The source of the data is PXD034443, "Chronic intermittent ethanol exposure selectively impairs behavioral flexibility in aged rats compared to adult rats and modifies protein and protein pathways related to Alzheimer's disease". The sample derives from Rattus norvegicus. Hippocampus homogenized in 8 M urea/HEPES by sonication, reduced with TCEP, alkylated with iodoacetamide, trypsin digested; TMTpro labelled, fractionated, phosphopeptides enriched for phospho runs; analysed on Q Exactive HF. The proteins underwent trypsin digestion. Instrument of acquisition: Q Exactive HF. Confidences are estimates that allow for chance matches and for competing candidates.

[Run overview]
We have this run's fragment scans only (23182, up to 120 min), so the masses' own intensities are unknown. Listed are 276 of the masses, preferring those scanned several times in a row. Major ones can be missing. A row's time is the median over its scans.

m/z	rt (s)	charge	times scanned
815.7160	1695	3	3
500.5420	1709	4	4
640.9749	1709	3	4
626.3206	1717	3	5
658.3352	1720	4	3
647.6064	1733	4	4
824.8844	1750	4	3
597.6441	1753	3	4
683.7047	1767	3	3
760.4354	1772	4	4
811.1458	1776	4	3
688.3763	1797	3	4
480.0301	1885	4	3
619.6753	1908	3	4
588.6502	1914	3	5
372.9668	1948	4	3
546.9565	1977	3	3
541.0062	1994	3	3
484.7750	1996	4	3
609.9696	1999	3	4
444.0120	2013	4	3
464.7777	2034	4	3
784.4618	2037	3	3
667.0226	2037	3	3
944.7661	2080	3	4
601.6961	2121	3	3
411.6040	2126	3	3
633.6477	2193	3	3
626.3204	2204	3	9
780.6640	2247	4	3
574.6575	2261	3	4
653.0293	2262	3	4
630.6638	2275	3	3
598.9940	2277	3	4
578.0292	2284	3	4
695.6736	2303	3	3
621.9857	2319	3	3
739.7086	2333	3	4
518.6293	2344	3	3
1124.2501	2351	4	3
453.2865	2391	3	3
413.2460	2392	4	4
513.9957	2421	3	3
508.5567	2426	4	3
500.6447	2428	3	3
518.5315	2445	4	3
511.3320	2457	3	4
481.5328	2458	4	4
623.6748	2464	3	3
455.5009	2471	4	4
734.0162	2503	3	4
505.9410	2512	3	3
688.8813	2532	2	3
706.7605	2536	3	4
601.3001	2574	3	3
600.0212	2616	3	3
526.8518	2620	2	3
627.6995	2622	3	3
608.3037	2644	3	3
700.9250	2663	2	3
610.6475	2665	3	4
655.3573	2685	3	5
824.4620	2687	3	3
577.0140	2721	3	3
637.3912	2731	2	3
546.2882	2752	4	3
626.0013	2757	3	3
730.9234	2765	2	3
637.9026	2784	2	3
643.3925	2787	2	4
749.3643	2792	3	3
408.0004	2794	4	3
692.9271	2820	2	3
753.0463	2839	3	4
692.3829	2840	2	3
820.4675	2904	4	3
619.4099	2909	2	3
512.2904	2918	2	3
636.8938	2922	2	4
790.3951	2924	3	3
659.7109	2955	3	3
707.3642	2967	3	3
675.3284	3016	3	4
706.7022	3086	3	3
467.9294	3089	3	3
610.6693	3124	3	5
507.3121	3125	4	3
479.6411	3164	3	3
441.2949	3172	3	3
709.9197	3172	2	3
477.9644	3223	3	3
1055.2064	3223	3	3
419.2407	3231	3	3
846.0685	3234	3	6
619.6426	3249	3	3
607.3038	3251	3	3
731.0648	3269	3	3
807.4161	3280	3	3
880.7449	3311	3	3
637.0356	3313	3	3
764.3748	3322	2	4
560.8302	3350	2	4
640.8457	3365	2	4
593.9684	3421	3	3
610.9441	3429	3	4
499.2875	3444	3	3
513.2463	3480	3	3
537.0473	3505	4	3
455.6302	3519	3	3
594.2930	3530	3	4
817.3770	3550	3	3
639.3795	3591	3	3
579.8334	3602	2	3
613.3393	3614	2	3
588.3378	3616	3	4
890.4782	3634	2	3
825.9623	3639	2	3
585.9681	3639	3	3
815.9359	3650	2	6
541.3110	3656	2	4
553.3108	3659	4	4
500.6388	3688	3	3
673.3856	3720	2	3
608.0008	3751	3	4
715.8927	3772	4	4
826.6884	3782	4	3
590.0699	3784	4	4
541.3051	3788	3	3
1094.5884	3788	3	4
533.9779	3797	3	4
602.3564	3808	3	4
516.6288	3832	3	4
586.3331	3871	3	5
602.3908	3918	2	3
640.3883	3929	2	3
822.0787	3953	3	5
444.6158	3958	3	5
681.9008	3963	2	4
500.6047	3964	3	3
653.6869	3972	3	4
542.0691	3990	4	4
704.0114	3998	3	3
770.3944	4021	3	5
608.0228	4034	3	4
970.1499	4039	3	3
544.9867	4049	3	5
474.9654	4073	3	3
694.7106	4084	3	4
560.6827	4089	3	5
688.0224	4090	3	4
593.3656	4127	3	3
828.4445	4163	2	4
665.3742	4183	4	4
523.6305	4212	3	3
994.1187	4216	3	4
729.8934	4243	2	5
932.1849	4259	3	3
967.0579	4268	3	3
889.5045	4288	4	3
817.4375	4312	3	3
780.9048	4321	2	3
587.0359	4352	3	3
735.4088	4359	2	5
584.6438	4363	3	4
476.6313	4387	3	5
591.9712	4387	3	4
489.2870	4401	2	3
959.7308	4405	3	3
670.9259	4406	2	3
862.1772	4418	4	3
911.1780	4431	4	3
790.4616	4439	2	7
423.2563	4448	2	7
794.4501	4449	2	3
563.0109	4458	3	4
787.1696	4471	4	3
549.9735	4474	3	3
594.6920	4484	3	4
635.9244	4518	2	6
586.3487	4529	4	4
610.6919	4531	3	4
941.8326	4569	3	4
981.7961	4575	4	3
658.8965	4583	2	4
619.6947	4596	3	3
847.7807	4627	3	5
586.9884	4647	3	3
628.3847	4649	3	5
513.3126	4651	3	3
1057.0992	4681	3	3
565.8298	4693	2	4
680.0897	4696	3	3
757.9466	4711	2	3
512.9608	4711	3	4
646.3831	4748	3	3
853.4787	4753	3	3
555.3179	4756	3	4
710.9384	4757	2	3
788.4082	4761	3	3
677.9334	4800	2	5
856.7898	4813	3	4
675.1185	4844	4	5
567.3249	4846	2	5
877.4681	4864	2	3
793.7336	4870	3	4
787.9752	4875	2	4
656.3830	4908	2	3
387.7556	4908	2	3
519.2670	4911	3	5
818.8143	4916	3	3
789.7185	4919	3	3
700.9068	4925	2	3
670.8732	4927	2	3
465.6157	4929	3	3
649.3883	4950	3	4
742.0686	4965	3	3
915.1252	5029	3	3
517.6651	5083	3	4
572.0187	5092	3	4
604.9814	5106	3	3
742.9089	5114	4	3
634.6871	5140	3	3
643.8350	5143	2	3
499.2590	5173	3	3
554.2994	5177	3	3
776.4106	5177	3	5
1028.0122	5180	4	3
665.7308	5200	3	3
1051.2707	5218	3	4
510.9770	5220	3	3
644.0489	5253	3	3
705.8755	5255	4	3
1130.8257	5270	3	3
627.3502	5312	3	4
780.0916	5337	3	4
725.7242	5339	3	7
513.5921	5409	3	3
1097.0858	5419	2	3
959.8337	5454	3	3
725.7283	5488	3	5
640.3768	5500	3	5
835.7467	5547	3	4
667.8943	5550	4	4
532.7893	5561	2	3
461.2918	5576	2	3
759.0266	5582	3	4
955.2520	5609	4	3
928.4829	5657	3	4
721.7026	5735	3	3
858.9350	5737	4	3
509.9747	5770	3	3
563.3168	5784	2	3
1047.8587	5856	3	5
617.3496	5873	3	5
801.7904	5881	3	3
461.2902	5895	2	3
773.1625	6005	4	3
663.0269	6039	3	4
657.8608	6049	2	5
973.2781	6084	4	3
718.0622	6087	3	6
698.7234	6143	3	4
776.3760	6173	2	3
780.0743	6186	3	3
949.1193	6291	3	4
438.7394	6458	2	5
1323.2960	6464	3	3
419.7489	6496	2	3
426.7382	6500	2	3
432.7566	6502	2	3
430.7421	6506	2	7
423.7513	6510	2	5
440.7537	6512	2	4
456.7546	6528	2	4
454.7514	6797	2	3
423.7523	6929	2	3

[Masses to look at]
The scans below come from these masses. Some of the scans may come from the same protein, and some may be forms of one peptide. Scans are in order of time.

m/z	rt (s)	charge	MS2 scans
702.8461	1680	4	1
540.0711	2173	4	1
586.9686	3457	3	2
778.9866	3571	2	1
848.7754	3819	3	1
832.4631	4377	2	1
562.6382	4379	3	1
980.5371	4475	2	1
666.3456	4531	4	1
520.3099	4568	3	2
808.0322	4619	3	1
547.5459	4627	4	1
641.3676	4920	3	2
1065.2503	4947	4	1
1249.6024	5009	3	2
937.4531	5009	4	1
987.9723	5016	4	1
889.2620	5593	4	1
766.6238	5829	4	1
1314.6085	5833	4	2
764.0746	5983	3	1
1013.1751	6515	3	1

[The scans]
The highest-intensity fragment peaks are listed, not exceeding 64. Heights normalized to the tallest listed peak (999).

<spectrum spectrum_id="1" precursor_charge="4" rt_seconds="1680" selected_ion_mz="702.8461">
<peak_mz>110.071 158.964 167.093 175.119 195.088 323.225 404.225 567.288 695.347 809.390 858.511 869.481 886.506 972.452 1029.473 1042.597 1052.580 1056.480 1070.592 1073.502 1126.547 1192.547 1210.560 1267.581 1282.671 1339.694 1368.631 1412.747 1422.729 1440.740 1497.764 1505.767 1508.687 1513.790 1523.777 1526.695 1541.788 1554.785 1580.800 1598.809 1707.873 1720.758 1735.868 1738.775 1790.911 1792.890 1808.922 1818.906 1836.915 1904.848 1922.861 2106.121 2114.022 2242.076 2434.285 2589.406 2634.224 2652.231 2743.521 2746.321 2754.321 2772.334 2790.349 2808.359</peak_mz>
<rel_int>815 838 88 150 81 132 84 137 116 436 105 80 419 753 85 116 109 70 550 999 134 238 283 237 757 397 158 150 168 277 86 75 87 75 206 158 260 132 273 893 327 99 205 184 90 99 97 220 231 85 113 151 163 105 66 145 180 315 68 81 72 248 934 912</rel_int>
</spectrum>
Labelled peaks:
imm(H): 110.071
int GH-CO: 167.093
y1: 175.119
int GH: 195.088
y3: 404.225
y4: 567.288
y5: 695.347
y6: 809.390
a6: 858.511
b6-NH3: 869.481
b6: 886.506
y7: 972.452
a8: 1042.597
b8-H2O: 1052.580
y8-NH3: 1056.480
b8: 1070.592
y8: 1073.502
y9-H2O: 1192.547
y9: 1210.560
y10: 1267.581
b10: 1282.671
b11: 1339.694
y11: 1368.631
a12: 1412.747
b12-H2O: 1422.729
b12: 1440.740
y13-H2O: 1508.687
a13: 1513.790
b13-H2O: 1523.777
y13: 1526.695
b13: 1541.788
b14-H2O: 1580.800
b14: 1598.809
a15: 1707.873
y15-H2O: 1720.758
b15: 1735.868
y15: 1738.775
a16: 1808.922
b16-H2O: 1818.906
b16: 1836.915
y17-H2O: 1904.848
y17: 1922.861
b18: 2114.022
b19: 2242.076
parent: 2808.359
ID: [TMTpro]-RPGAAEPSPDGTTGHTYNQYTQR, 99%

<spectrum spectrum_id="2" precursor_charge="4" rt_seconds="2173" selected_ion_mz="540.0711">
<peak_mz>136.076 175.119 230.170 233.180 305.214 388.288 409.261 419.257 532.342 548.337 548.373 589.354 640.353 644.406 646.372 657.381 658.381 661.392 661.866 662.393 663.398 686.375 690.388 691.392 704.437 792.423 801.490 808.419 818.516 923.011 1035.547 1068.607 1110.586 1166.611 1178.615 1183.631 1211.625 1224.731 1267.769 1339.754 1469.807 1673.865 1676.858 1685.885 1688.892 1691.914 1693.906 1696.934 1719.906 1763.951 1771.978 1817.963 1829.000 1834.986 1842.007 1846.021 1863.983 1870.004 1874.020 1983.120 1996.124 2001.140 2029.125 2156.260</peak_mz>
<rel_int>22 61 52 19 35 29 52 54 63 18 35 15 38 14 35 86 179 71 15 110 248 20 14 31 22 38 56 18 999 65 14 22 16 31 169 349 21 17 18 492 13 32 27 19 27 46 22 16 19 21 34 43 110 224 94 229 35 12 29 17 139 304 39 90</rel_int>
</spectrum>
Labelled peaks:
y1: 175.119
intact tag: 305.214
b1: 419.257
b2: 532.342
int PNK[TMTpro]: 644.406
b6-NH3++: 661.866
y3-NH3: 704.437
b4: 792.423
y4-NH3: 801.490
int MEK[TMTpro]D: 808.419
y4: 818.516
b5: 1224.731
b6: 1339.754
ID: [TMTpro]-NLMEK[TMTpro]DPNK[TMTpro]R, 99%

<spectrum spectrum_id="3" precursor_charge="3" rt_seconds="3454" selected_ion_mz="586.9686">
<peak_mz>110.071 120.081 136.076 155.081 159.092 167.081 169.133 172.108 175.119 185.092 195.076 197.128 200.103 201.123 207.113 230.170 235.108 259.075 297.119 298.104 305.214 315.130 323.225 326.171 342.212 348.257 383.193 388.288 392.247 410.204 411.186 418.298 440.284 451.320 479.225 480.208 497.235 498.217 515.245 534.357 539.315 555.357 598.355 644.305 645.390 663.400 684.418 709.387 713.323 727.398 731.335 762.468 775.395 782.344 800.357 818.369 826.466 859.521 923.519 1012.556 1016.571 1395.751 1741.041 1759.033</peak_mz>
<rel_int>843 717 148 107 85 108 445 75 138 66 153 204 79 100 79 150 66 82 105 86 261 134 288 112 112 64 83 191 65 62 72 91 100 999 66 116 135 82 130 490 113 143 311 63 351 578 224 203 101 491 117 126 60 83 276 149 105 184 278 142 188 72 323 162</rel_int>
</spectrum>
Labelled peaks:
imm(F): 120.081
a2: 172.108
b2: 200.103
b3-H2O: 297.119
b3-NH3: 298.104
intact tag: 305.214
b3: 315.130
int PVE: 326.171
b4-H2O: 410.204
b4-NH3: 411.186
y1: 451.320
b5-H2O: 497.235
b5-NH3: 498.217
b5: 515.245
y2-CH4SO: 534.357
y2: 598.355
b6-H2O: 644.305
y3-CH4SO: 663.400
y3-H2O: 709.387
y3: 727.398
b7-H2O: 731.335
y4-CH4SO: 762.468
b8-H2O: 818.369
y4: 826.466
y5-CH4SO: 859.521
y5: 923.519
ID: QADLSFSSPVEM[Oxidation]K[TMTpro], 99%

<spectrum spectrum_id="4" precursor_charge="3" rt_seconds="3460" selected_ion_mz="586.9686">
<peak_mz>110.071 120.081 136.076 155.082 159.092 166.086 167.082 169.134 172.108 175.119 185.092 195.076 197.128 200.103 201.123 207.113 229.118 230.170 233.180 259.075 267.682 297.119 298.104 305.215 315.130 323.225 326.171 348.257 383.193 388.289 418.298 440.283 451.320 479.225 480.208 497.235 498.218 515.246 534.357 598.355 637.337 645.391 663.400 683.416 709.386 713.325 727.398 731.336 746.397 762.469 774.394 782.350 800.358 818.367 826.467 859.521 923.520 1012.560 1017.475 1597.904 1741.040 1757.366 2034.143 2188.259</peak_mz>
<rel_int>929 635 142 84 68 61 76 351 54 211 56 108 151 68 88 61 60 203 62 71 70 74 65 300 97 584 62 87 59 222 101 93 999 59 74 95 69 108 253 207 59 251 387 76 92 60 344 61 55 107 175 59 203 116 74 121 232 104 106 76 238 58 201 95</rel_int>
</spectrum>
Same precursor as scan 3 and at about the same time. Shared peaks include that scan's b2, b3, b5, y1, y2, y3, y4 and y5.
Labelled peaks:
imm(F): 120.081
a2: 172.108
b2: 200.103
b3-H2O: 297.119
b3-NH3: 298.104
intact tag: 305.215
b3: 315.130
int PVE: 326.171
y1: 451.320
b5-H2O: 497.235
b5-NH3: 498.218
b5: 515.246
y2-CH4SO: 534.357
y2: 598.355
y3-CH4SO: 663.400
y3-H2O: 709.386
y3: 727.398
b7-H2O: 731.336
y4-CH4SO: 762.469
b8-H2O: 818.367
y4: 826.467
y5-CH4SO: 859.521
y5: 923.520
ID: QADLSFSSPVEM[Oxidation]K[TMTpro], 99%

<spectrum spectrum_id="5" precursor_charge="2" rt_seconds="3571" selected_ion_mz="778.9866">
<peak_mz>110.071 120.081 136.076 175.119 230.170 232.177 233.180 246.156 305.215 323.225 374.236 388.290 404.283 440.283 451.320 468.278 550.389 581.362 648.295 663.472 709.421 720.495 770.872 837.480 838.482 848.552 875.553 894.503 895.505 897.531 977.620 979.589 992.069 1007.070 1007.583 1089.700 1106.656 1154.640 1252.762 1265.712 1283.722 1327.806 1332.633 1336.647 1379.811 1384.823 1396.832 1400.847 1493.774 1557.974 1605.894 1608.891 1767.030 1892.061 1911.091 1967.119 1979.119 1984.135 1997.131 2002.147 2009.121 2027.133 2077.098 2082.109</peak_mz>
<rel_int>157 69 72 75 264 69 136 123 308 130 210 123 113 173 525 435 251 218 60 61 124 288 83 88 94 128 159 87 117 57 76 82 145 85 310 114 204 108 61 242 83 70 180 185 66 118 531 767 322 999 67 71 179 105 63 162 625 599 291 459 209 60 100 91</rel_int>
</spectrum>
Labelled peaks:
imm(Y): 136.076
intact tag: 305.215
a1: 440.283
y1: 451.320
b1: 468.278
y2: 550.389
b2: 581.362
y3: 663.472
b3: 709.421
y4: 720.495
b4: 837.480
b4 isotope: 838.482
y5: 848.552
b5: 894.503
a6: 979.589
b6: 1007.583
y7: 1089.700
b7: 1106.656
ID: [TMTpro]-YIQQGLVK[TMTpro], 99%

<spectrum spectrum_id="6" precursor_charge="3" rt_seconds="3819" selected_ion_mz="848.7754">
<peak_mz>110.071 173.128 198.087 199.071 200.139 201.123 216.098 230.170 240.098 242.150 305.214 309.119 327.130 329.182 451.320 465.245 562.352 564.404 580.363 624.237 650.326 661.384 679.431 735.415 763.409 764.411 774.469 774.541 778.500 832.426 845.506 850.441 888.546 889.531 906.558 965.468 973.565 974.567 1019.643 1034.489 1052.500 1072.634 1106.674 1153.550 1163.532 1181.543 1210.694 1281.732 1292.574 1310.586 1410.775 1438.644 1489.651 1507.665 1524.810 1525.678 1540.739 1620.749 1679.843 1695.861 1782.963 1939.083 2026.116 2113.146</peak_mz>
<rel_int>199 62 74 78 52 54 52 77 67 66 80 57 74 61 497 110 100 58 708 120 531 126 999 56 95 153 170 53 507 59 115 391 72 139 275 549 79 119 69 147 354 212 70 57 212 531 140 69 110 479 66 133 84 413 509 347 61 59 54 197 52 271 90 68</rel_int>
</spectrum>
Labelled peaks:
int LS-CO: 173.128
int QS-H2O: 198.087
int LS: 201.123
int QS: 216.098
int QL: 242.150
intact tag: 305.214
int QLS: 329.182
y1: 451.320
b1: 465.245
y2-H2O: 562.352
y2: 580.363
b3: 650.326
y3: 679.431
a4: 735.415
b4: 763.409
y4: 778.500
b5-H2O: 832.426
b5: 850.441
y5-H2O: 888.546
y5-NH3: 889.531
y5: 906.558
b6: 965.468
y6: 1019.643
b7-H2O: 1034.489
b7: 1052.500
y7: 1106.674
a8: 1153.550
b8-H2O: 1163.532
b8: 1181.543
b9-H2O: 1292.574
b9: 1310.586
b10: 1438.644
b11-H2O: 1507.665
b11: 1525.678
b12-H2O: 1620.749
ID: [TMTpro]-C[Carbamidomethyl]GQLSDSEEQSLQVVEK[TMTpro], 99%

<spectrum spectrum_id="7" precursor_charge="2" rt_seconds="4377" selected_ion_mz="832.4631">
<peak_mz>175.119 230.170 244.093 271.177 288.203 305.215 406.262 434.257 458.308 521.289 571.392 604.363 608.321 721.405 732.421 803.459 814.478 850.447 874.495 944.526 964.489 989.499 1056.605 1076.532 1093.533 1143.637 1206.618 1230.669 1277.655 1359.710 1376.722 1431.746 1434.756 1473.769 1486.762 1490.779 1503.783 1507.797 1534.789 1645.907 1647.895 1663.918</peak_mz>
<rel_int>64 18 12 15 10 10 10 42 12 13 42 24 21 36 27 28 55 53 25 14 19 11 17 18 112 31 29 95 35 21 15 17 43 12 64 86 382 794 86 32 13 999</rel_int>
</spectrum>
Labelled peaks:
y1: 175.119
y2-NH3: 271.177
y2: 288.203
intact tag: 305.215
a1: 406.262
b1: 434.257
y4: 458.308
b2: 521.289
y5: 571.392
b3: 608.321
b4: 721.405
y7: 814.478
b5: 850.447
b6: 964.489
y9: 1056.605
b7: 1093.533
y10: 1143.637
b8: 1206.618
y11: 1230.669
b9: 1277.655
b10: 1376.722
parent: 1663.918
ID: [TMTpro]-ESSIENEIAVLR, 99%

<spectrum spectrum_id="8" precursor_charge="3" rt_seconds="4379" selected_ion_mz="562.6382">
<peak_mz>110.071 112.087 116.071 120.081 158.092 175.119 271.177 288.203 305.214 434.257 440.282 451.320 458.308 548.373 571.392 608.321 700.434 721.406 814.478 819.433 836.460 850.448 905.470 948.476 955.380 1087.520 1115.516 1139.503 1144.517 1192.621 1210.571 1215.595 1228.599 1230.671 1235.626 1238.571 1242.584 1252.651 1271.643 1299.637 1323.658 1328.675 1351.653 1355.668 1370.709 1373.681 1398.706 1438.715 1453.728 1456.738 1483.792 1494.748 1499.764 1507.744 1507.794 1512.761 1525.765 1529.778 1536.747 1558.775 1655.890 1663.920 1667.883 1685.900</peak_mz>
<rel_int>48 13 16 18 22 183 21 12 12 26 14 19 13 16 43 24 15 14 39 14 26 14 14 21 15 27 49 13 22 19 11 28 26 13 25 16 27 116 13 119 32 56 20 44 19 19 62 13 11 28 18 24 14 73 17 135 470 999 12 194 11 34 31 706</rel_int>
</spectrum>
Compared with scan 7, this peptide measures about 21.98 Da heavier. Recurring here: that scan's b1, b3, b4, y1, y2, y4, y5 and y7. Moved by the same mass: that scan's b7 to 1115.516, b8 to 1228.599, b9 to 1299.637, b10 to 1398.706, y11 to 1252.651.
Labelled peaks:
imm(R-NH3): 112.087
y1-NH3: 158.092
y1: 175.119
y2-NH3: 271.177
y2: 288.203
intact tag: 305.214
b1: 434.257
y4: 458.308
y5: 571.392
b3: 608.321
y6: 700.434
b4: 721.406
y7: 814.478
y8-NH3: 948.476
a7: 1087.520
b7: 1115.516
b8: 1228.599
y11-NH3: 1235.626
y11: 1252.651
a9: 1271.643
b9: 1299.637
a10: 1370.709
b10: 1398.706
parent: 1685.900
ID: [TMTpro]-ESSIENEIAVLR plus a sodium ion in place of a proton (+21.982 Da), site not determined, 90%

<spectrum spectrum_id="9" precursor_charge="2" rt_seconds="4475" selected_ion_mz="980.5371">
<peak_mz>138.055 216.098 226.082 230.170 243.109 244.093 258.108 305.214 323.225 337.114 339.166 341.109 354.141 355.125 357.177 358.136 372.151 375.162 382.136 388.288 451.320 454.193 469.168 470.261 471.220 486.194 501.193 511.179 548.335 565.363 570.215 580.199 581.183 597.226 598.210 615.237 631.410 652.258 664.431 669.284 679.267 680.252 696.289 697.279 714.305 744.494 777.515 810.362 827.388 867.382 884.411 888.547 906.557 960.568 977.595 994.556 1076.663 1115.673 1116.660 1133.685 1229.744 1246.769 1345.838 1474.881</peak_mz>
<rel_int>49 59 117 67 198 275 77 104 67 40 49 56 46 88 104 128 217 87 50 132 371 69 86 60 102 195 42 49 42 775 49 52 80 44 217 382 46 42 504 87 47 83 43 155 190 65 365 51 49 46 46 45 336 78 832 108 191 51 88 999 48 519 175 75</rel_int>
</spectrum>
Labelled peaks:
a2: 216.098
b2-H2O: 226.082
int NQ: 243.109
b2: 244.093
int QE: 258.108
intact tag: 305.214
int QEV-H2O: 339.166
b3-NH3: 341.109
int ENQ-H2O: 354.141
int QEV: 357.177
b3: 358.136
int ENQ: 372.151
y1: 451.320
b4-NH3: 469.168
int QEVI: 470.261
int NQEV: 471.220
b4: 486.194
int ENQE: 501.193
y2-NH3: 548.335
y2: 565.363
b5-H2O: 597.226
b5-NH3: 598.210
b5: 615.237
y3: 664.431
b6-H2O: 696.289
b6-NH3: 697.279
b6: 714.305
y4: 777.515
b7-NH3: 810.362
b7: 827.388
b8-NH3: 867.382
b8: 884.411
y5-H2O: 888.547
y5: 906.557
y6-NH3: 960.568
y6: 977.595
y7: 1076.663
y8-H2O: 1115.673
y8-NH3: 1116.660
y8: 1133.685
y9-NH3: 1229.744
y9: 1246.769
y10: 1345.838
y11: 1474.881
ID: NENQEVIGVAELVNK[TMTpro], 99%

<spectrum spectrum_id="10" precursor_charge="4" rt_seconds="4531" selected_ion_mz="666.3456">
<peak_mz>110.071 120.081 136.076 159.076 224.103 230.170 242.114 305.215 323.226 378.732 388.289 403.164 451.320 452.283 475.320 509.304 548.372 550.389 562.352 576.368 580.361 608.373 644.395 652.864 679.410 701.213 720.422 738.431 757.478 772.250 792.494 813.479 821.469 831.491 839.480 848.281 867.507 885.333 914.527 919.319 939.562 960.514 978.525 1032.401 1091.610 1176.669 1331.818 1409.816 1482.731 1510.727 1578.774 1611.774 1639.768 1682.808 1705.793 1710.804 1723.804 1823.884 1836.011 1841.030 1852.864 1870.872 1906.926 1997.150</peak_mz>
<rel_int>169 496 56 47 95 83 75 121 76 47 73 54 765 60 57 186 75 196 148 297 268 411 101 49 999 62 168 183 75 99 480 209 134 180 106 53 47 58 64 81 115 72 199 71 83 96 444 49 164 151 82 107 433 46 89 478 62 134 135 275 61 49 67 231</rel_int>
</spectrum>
Labelled peaks:
imm(H): 110.071
imm(F): 120.081
int TG: 159.076
intact tag: 305.215
y1: 451.320
b1: 452.283
b2: 509.304
y2-H2O: 562.352
y2: 580.361
b3: 608.373
b4: 679.410
y4-H2O: 720.422
y4: 738.431
b5: 792.494
y5-H2O: 821.469
y5: 839.480
b6: 939.562
a11: 1482.731
b11: 1510.727
a12: 1611.774
b12: 1639.768
a13: 1682.808
y13-H2O: 1705.793
b13: 1710.804
y13: 1723.804
b14: 1823.884
y14-H2O: 1852.864
y14: 1870.872
b15-H2O: 1906.926
ID: [TMTpro]-FGVALFC[Carbamidomethyl]GC[Carbamidomethyl]GHEALTGTEK[TMTpro], 99%

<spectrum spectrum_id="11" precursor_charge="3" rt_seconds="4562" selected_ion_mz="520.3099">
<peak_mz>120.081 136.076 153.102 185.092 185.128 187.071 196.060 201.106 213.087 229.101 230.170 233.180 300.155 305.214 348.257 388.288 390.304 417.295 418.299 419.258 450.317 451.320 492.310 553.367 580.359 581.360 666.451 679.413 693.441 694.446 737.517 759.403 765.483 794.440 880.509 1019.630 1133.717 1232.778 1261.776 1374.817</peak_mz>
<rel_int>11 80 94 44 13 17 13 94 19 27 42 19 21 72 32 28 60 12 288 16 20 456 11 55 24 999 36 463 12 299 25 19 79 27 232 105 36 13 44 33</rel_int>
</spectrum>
Labelled peaks:
imm(Y): 136.076
int DP-CO: 185.092
int LA: 185.128
int AD: 187.071
int PM-CO: 201.106
int DP: 213.087
int PM: 229.101
int LAD: 300.155
intact tag: 305.214
a1: 390.304
b1: 418.299
y1: 451.320
a2: 553.367
b2: 581.360
a3: 666.451
y3: 679.413
b3: 694.446
b4: 765.483
y4: 794.440
b5: 880.509
ID: [TMTpro]-LYLADPMK[TMTpro], 99%

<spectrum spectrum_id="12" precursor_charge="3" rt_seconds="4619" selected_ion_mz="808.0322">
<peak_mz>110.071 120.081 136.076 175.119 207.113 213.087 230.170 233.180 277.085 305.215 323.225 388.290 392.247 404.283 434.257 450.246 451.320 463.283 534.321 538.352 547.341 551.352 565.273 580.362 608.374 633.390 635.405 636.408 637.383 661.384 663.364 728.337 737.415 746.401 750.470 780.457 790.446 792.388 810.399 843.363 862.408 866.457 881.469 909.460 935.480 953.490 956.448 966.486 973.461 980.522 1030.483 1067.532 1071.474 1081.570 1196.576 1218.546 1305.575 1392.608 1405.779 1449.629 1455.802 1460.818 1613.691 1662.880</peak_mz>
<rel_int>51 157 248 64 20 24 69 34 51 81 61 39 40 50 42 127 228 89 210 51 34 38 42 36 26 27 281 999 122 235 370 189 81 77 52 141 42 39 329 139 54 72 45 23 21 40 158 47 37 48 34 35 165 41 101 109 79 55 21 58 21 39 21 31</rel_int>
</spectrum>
Labelled peaks:
imm(F): 120.081
imm(Y): 136.076
y1: 175.119
int EM[Oxidation]: 277.085
intact tag: 305.215
b1: 392.247
y3: 450.246
b2: 463.283
b3: 534.321
y4: 565.273
b4: 663.364
y5: 728.337
b5-CH4SO: 746.401
b5-H2O: 792.388
b5: 810.399
y6: 843.363
b6-CH4SO: 909.460
y7: 956.448
b7-CH4SO: 966.486
b6: 973.461
b7: 1030.483
y8: 1071.474
y9: 1218.546
y10: 1305.575
y11: 1392.608
y12: 1449.629
ID: [TMTpro]-SAAEM[Oxidation]YGSSFDLDYDFQR, 99%

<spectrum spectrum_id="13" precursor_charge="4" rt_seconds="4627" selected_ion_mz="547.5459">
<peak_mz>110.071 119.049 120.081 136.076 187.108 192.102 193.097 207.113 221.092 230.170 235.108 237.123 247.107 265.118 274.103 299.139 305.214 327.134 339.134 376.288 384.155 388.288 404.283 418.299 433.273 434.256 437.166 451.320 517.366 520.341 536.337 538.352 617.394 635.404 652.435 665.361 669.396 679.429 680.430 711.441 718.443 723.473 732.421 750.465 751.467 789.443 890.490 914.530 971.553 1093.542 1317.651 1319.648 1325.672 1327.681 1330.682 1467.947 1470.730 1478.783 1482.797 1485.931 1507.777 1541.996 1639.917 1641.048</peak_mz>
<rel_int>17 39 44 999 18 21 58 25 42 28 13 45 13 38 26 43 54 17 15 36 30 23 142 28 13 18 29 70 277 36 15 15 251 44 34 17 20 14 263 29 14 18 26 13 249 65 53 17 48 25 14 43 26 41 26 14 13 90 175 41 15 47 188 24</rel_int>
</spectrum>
Labelled peaks: nothing assigned
ID: no reliable match

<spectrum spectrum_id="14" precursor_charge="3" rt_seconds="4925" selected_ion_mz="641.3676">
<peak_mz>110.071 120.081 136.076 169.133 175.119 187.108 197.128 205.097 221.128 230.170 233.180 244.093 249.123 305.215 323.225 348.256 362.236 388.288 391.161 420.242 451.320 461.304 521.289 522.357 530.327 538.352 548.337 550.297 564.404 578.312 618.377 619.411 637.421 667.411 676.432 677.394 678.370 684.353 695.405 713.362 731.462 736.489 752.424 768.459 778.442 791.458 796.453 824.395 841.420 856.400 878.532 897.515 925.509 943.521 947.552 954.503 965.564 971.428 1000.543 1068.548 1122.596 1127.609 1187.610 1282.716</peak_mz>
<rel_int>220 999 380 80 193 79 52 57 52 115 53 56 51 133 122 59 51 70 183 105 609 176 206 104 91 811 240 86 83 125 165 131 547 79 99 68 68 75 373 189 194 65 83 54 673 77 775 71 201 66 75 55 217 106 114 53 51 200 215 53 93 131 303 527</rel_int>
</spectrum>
Labelled peaks:
imm(F): 120.081
int VS: 187.108
int FG: 205.097
int FT-CO: 221.128
int GAD: 244.093
int FT: 249.123
intact tag: 305.215
b1: 362.236
int FGAD: 391.161
y1: 451.320
b2: 461.304
b3-H2O: 530.327
y2: 538.352
b3: 548.337
y3-H2O: 619.411
y3: 637.421
a4: 667.411
b4-H2O: 677.394
b4: 695.405
y4: 736.489
a5: 768.459
b5-H2O: 778.442
b5: 796.453
b6-H2O: 925.509
b6: 943.521
b7: 1000.543
ID: [TMTpro]-GVSFTFGADVVSK[TMTpro], 99%

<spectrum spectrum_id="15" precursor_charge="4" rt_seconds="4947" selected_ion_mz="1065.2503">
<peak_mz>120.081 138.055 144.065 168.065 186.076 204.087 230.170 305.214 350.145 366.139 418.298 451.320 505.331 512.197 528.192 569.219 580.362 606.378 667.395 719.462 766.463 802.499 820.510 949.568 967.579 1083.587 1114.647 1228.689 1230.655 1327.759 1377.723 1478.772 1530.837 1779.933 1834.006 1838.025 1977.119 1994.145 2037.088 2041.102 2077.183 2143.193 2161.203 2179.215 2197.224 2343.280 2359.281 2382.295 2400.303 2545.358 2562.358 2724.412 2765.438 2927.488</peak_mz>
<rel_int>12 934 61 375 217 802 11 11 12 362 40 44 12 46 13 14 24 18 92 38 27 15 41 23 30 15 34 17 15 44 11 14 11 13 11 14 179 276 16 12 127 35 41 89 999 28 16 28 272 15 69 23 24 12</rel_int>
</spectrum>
Labelled peaks:
imm(F): 120.081
ox HexNAc fragment: 138.055
ox HexNAc fragment: 144.065
ox HexNAc-2H2O: 168.065
ox HexNAc-H2O: 186.076
ox HexNAc: 204.087
intact tag: 305.214
ox HexHexNAc: 366.139
b1: 418.298
y1: 451.320
b2: 505.331
ox HexHexNAcFuc: 512.197
ox Hex2HexNAc: 528.192
y2: 580.362
b3: 606.378
y3: 667.395
b4: 719.462
y4: 766.463
b5-H2O: 802.499
b5: 820.510
b6-H2O: 949.568
b6: 967.579
b7: 1114.647
b8: 1228.689
b9: 1327.759
Y0: 1994.145
Y1: 2197.224
Y1+Fuc: 2343.280
Y2: 2400.303
Y3: 2562.358
Y4: 2724.412
ID: [TMTpro]-ISTLTFFNVSEK[TMTpro], glycosylated (about 2264 Da of glycan, composition uncertain), 90%

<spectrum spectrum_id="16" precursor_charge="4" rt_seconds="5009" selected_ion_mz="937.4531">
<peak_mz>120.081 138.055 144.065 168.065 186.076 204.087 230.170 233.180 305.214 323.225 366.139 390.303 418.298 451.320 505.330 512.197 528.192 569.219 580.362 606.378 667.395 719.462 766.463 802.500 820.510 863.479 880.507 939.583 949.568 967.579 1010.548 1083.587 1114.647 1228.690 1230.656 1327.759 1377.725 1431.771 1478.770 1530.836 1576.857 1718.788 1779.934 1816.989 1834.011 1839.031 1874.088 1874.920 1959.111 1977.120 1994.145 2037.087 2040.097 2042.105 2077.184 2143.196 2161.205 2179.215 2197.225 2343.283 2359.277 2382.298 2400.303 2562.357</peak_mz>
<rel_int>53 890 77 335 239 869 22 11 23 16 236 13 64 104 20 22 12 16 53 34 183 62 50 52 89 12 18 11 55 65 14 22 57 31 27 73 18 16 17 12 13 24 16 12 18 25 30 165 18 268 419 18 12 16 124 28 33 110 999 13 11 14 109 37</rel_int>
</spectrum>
Labelled peaks:
imm(F): 120.081
ox HexNAc fragment: 138.055
ox HexNAc fragment: 144.065
ox HexNAc-2H2O: 168.065
ox HexNAc-H2O: 186.076
ox HexNAc: 204.087
intact tag: 305.214
ox HexHexNAc: 366.139
a1: 390.303
b1: 418.298
y1: 451.320
b2: 505.330
ox HexHexNAcFuc: 512.197
ox Hex2HexNAc: 528.192
y2: 580.362
b3: 606.378
y3: 667.395
b4: 719.462
y4: 766.463
b5-H2O: 802.500
b5: 820.510
y5-NH3: 863.479
y5: 880.507
a6: 939.583
b6-H2O: 949.568
b6: 967.579
y6-NH3: 1010.548
b7: 1114.647
b8: 1228.690
b9: 1327.759
y11: 1576.857
Y0: 1994.145
Y1: 2197.225
Y1+Fuc: 2343.283
Y2: 2400.303
Y3: 2562.357
ID: [TMTpro]-ISTLTFFNVSEK[TMTpro] with an N-glycan of about 1753 Da, composition not settled, 90%

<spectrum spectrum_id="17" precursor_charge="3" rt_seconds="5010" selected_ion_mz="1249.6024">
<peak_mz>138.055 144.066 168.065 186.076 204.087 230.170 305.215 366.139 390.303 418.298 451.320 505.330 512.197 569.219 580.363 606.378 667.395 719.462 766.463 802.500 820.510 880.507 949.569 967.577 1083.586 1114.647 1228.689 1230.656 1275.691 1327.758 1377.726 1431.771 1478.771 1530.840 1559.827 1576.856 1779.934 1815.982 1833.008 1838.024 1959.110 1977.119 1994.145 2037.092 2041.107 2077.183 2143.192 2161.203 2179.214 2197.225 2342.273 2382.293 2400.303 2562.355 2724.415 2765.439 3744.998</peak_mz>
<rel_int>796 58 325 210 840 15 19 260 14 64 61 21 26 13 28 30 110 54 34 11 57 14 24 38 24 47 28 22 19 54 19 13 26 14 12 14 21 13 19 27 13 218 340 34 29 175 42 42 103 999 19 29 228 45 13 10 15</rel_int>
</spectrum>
Labelled peaks:
ox HexNAc fragment: 138.055
ox HexNAc fragment: 144.066
ox HexNAc-2H2O: 168.065
ox HexNAc-H2O: 186.076
ox HexNAc: 204.087
intact tag: 305.215
ox HexHexNAc: 366.139
a1: 390.303
b1: 418.298
y1: 451.320
b2: 505.330
ox HexHexNAcFuc: 512.197
y2: 580.363
b3: 606.378
y3: 667.395
b4: 719.462
y4: 766.463
b5-H2O: 802.500
b5: 820.510
y5: 880.507
b6-H2O: 949.569
b6: 967.577
b7: 1114.647
b8: 1228.689
y8: 1275.691
b9: 1327.758
y11-NH3: 1559.827
y11: 1576.856
Y0: 1994.145
Y1: 2197.225
Y2: 2400.303
Y3: 2562.355
Y4: 2724.415
ID: [TMTpro]-ISTLTFFNVSEK[TMTpro] with an N-glycan of about 1753 Da, composition not settled, 90%

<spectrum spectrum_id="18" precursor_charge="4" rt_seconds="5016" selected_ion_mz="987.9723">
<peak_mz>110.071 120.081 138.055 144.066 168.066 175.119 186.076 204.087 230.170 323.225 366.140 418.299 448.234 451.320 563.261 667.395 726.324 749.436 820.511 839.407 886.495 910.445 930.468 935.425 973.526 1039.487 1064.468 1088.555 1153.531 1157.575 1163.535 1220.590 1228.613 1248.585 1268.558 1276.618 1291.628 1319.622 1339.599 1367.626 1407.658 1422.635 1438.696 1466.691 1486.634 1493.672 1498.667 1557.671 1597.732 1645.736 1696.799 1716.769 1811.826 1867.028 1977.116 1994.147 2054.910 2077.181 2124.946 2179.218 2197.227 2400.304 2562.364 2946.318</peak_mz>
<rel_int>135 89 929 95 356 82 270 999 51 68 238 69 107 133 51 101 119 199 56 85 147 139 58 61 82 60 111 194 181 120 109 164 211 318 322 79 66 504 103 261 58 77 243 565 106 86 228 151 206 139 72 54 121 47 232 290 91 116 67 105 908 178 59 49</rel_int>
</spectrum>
Labelled peaks:
imm(F): 120.081
ox HexNAc fragment: 138.055
ox HexNAc fragment: 144.066
ox HexNAc-2H2O: 168.066
ox HexNAc-H2O: 186.076
ox HexNAc: 204.087
ox HexHexNAc: 366.140
b1: 418.299
y1: 451.320
y3: 667.395
y4-NH3: 749.436
b5: 820.511
Y0: 1994.147
Y1: 2197.227
Y2: 2400.304
Y3: 2562.364
ID: [TMTpro]-ISTLTFFNVSEK[TMTpro] plus an N-glycan near 1955 Da; its composition is open, 90%

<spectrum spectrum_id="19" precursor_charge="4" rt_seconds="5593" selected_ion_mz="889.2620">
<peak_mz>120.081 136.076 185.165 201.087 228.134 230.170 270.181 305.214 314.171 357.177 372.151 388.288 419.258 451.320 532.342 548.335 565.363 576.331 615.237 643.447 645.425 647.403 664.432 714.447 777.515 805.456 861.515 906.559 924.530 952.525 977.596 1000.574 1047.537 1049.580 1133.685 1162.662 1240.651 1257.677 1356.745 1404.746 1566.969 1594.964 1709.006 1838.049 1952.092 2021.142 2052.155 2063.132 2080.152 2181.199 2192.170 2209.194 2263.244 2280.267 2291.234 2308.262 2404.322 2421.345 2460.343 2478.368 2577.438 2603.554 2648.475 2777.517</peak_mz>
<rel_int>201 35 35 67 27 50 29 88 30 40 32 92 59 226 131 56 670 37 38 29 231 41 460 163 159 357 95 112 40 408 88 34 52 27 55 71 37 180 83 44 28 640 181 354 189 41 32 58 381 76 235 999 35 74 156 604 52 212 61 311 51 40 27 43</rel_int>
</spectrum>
Relative to scan 9, the neutral mass is about 1593.96 Da heavier. Recurring here: scan 9's y1, y2, y3, y4, y5, y6 and y8. Moved by the same mass: scan 9's b2 to 1838.049 (b10 here), b3 to 1952.092 (b11 here), b4 to 2080.152 (b12 here), b5 to 2209.194 (b13 here), b6 to 2308.262 (b14 here).
Labelled peaks:
imm(F): 120.081
int AE: 201.087
int GVA: 228.134
int VIG: 270.181
intact tag: 305.214
int AEL: 314.171
int QEV: 357.177
int ENQ: 372.151
b1: 419.258
y1: 451.320
b2: 532.342
y2-NH3: 548.335
y2: 565.363
int PIK[TMTpro]: 643.447
b3: 645.425
y3-NH3: 647.403
y3: 664.432
y4: 777.515
b4: 805.456
y5: 906.559
a5: 924.530
b5: 952.525
y6: 977.596
int PIK[TMTpro]NEN: 1000.574
b6: 1049.580
y8: 1133.685
b7: 1162.662
a8: 1566.969
b8: 1594.964
b9: 1709.006
b10: 1838.049
b11: 1952.092
a12: 2052.155
b12-NH3: 2063.132
b12: 2080.152
a13: 2181.199
b13-NH3: 2192.170
b13: 2209.194
a14: 2280.267
b14-NH3: 2291.234
b14: 2308.262
b15-NH3: 2404.322
b15: 2421.345
b16-H2O: 2460.343
b16: 2478.368
b17: 2577.438
b18: 2648.475
b19: 2777.517
ID: [TMTpro]-NILC[Carbamidomethyl]FPIK[TMTpro]NENQEVIGVAELVNK[TMTpro], 99%

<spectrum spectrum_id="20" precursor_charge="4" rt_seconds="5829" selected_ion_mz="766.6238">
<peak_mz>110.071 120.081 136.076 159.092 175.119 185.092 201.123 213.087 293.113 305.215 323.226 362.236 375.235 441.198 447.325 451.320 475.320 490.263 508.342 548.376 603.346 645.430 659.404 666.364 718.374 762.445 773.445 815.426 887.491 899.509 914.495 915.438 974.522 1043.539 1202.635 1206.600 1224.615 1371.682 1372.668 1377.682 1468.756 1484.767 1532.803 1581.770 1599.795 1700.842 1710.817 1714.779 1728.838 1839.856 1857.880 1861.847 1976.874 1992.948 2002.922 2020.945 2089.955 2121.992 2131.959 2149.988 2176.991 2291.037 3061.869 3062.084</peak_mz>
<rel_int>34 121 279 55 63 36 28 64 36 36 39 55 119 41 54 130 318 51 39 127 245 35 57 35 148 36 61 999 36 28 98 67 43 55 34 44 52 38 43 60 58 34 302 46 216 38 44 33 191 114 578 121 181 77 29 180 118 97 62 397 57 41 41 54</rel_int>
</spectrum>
Labelled peaks:
imm(F): 120.081
imm(Y): 136.076
y1: 175.119
int PS: 185.092
int SL: 201.123
int PD: 213.087
int EY: 293.113
intact tag: 305.215
b1: 362.236
y3: 375.235
int EVPD: 441.198
a2: 447.325
b2: 475.320
y4: 490.263
y5: 603.346
b4: 659.404
y6: 718.374
b5: 773.445
y7: 815.426
b6: 887.491
y8: 914.495
b7: 974.522
y9: 1043.539
b9: 1202.635
y10: 1206.600
b12: 1599.795
a13: 1700.842
b13-H2O: 1710.817
y14: 1714.779
b13: 1728.838
b14-H2O: 1839.856
b14: 1857.880
y15: 1861.847
y16: 1976.874
a15: 1992.948
b15-H2O: 2002.922
b15: 2020.945
y17: 2089.955
a16: 2121.992
b16-H2O: 2131.959
b16: 2149.988
y18: 2176.991
y19: 2291.037
ID: [TMTpro]-GLPSNNSLDFLDEEYEVPDLDVTR plus a sodium ion in place of a proton (+21.982 Da), site not determined, 90%

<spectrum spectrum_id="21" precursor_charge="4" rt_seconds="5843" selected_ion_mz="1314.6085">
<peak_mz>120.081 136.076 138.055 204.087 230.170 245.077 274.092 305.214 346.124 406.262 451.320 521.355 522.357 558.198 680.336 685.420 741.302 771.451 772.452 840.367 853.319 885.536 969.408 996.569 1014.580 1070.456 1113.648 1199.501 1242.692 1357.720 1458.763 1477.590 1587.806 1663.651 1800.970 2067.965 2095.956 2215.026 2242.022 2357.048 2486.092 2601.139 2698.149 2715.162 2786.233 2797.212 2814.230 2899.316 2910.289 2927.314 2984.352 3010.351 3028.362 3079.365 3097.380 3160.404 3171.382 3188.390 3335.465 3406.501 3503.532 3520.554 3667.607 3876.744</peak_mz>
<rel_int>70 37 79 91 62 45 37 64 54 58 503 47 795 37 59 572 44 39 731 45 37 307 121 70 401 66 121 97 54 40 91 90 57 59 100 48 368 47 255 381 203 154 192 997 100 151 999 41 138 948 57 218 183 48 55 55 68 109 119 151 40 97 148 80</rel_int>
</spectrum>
Labelled peaks:
imm(F): 120.081
imm(Y): 136.076
int ED: 245.077
intact tag: 305.214
int TED: 346.124
b1: 406.262
y1: 451.320
y2: 522.357
b3: 680.336
y3: 685.420
y4: 772.452
b4: 840.367
y5: 885.536
b5: 969.408
y6-H2O: 996.569
y6: 1014.580
b6: 1070.456
y7: 1113.648
b7: 1199.501
y8: 1242.692
y9: 1357.720
y10: 1458.763
b9: 1477.590
y11: 1587.806
b11: 1663.651
a12: 2067.965
b12: 2095.956
b16: 2601.139
b17-H2O: 2698.149
b18-H2O: 2797.212
b19-H2O: 2910.289
b21-H2O: 3171.382
b24-H2O: 3503.532
ID: [TMTpro]-TC[Carbamidomethyl]NC[Carbamidomethyl]ETEDYGEK[TMTpro]FDENDVITC[Carbamidomethyl]FANFETDEVELSYAK[TMTpro], 99%

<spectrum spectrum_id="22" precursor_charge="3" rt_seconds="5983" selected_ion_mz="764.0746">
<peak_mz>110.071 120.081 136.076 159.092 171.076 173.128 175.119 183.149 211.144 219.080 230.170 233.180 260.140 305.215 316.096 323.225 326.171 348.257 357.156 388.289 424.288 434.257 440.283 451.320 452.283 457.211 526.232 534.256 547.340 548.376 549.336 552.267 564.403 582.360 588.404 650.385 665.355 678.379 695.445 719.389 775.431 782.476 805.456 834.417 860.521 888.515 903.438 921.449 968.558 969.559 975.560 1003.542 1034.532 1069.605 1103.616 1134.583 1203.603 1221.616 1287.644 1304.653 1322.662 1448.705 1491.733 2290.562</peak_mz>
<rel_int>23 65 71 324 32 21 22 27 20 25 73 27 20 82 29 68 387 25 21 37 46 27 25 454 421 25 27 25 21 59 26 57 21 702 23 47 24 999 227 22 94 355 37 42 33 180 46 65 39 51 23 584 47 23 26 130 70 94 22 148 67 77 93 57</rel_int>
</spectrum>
Labelled peaks:
imm(F): 120.081
imm(W): 159.092
int PL-CO: 183.149
int PL: 211.144
int MS: 219.080
intact tag: 305.215
int PLD: 326.171
a1: 424.288
y1: 451.320
b1: 452.283
int PLDM: 457.211
b2: 549.336
int PEPLD: 552.267
y2: 582.360
a3: 650.385
b3: 678.379
y3: 695.445
b4: 775.431
y4: 782.476
a5: 860.521
b5: 888.515
y5: 968.558
b6: 1003.542
y6: 1069.605
b7: 1134.583
b8-H2O: 1203.603
b8: 1221.616
b9-H2O: 1304.653
b9: 1322.662
ID: [TMTpro]-FPEPLDMSTWSIMK[TMTpro], 99%

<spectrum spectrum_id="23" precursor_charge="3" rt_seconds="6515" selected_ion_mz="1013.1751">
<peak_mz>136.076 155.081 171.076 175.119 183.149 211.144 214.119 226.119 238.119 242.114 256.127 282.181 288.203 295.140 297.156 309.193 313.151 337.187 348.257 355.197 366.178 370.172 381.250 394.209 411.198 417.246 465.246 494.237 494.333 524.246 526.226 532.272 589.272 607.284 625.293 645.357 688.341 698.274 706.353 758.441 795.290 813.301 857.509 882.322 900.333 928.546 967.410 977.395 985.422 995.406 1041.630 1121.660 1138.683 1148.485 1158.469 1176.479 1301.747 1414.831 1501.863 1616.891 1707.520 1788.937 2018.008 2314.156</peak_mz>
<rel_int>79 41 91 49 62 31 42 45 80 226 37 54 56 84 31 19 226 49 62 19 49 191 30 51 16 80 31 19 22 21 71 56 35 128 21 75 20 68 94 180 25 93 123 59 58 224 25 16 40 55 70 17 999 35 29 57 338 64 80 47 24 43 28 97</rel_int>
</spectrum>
Labelled peaks:
imm(Y): 136.076
int GP: 155.081
b2: 171.076
y1: 175.119
int PI-CO: 183.149
int PI: 211.144
a3: 214.119
int AGP: 226.119
b3: 242.114
int PIA: 282.181
y2: 288.203
b4-H2O: 295.140
int AAGP: 297.156
b4: 313.151
int PGTV: 355.197
b5: 370.172
int PIAV: 381.250
int PGAAGG: 411.198
y3: 417.246
int PIAVL: 494.333
b7: 524.246
y4: 532.272
b8-H2O: 607.284
b8: 625.293
y5: 645.357
b9-H2O: 706.353
y6: 758.441
y7: 857.509
y8: 928.546
y9: 1041.630
y10-NH3: 1121.660
y10: 1138.683
y11: 1301.747
y12: 1414.831
y13: 1501.863
y14: 1616.891
y16: 1788.937
y19: 2018.008
y23: 2314.156
ID: [Acetyl]-AGAAGPGTVPGAAGGDGDDSLYPIAVLIDELR, 99%

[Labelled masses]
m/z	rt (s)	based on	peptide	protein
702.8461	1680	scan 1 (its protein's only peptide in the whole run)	[TMTpro]-RPGAAEPSPDGTTGHTYNQYTQR	Fn1 (rests on one peptide)
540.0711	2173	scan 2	[TMTpro]-NLMEK[TMTpro]DPNK[TMTpro]R	Camk1d
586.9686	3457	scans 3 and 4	QADLSFSSPVEM[Oxidation]K[TMTpro]	Hnrnpc
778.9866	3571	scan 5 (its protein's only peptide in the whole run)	[TMTpro]-YIQQGLVK[TMTpro]	Rab3ip (rests on one peptide)
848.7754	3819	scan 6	[TMTpro]-C[Carbamidomethyl]GQLSDSEEQSLQVVEK[TMTpro]	Pde2a
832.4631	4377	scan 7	[TMTpro]-ESSIENEIAVLR	Camk1d
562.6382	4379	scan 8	[TMTpro]-ESSIENEIAVLR and a sodium ion in place of a proton (+21.982 Da), position not fixed by the fragments	Camk1d
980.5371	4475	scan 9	NENQEVIGVAELVNK[TMTpro]	Pde2a
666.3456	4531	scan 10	[TMTpro]-FGVALFC[Carbamidomethyl]GC[Carbamidomethyl]GHEALTGTEK[TMTpro]	Plp1
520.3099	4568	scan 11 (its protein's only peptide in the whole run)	[TMTpro]-LYLADPMK[TMTpro]	Srp9 (rests on one peptide)
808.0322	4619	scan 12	[TMTpro]-SAAEM[Oxidation]YGSSFDLDYDFQR	Hnrnpc
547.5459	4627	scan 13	unassigned	-
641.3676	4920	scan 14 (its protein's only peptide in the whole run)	[TMTpro]-GVSFTFGADVVSK[TMTpro]	Ppp1cb (rests on one peptide)
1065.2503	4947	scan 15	[TMTpro]-ISTLTFFNVSEK[TMTpro], glycosylated (about 2264 Da of glycan, composition uncertain)	Opcml
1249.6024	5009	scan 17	[TMTpro]-ISTLTFFNVSEK[TMTpro] carrying about 1753 Da of N-glycan of unsettled composition	Opcml
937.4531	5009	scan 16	[TMTpro]-ISTLTFFNVSEK[TMTpro] with an N-glycan of about 1753 Da, composition not settled	Opcml
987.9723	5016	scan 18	[TMTpro]-ISTLTFFNVSEK[TMTpro] with an N-glycan of about 1955 Da, composition not settled	Opcml
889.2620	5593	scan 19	[TMTpro]-NILC[Carbamidomethyl]FPIK[TMTpro]NENQEVIGVAELVNK[TMTpro]	Pde2a
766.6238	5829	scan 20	[TMTpro]-GLPSNNSLDFLDEEYEVPDLDVTR + a sodium ion in place of a proton (+21.982 Da) (site open)	Pde2a
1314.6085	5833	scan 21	[TMTpro]-TC[Carbamidomethyl]NC[Carbamidomethyl]ETEDYGEK[TMTpro]FDENDVITC[Carbamidomethyl]FANFETDEVELSYAK[TMTpro]	Hnrnpu
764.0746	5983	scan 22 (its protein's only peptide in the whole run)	[TMTpro]-FPEPLDMSTWSIMK[TMTpro]	Slc25a40 (rests on one peptide)
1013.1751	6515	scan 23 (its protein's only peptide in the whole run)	[Acetyl]-AGAAGPGTVPGAAGGDGDDSLYPIAVLIDELR	Ppp2r1b (rests on one peptide)

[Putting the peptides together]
- Scans 2, 7 and 8: 2 peptides of calcium/calmodulin-dependent protein kinase (Camk1d, A6JLY7). These scans cover residues 63-74 and 258-267 of its 385 residues.
- Scans 3, 4 and 12: 2 peptides of Heterogeneous nuclear ribonucleoprotein C (Hnrnpc, G3V9R8). These scans cover residues 100-117 and 210-222 of its 298 residues.
- Scans 6, 9, 19 and 20: 4 peptides of cGMP-dependent 3',5'-cyclic phosphodiesterase (Pde2a, Q01062). These scans cover residues 157-173, 489-511 and 894-917 of its 928 residues.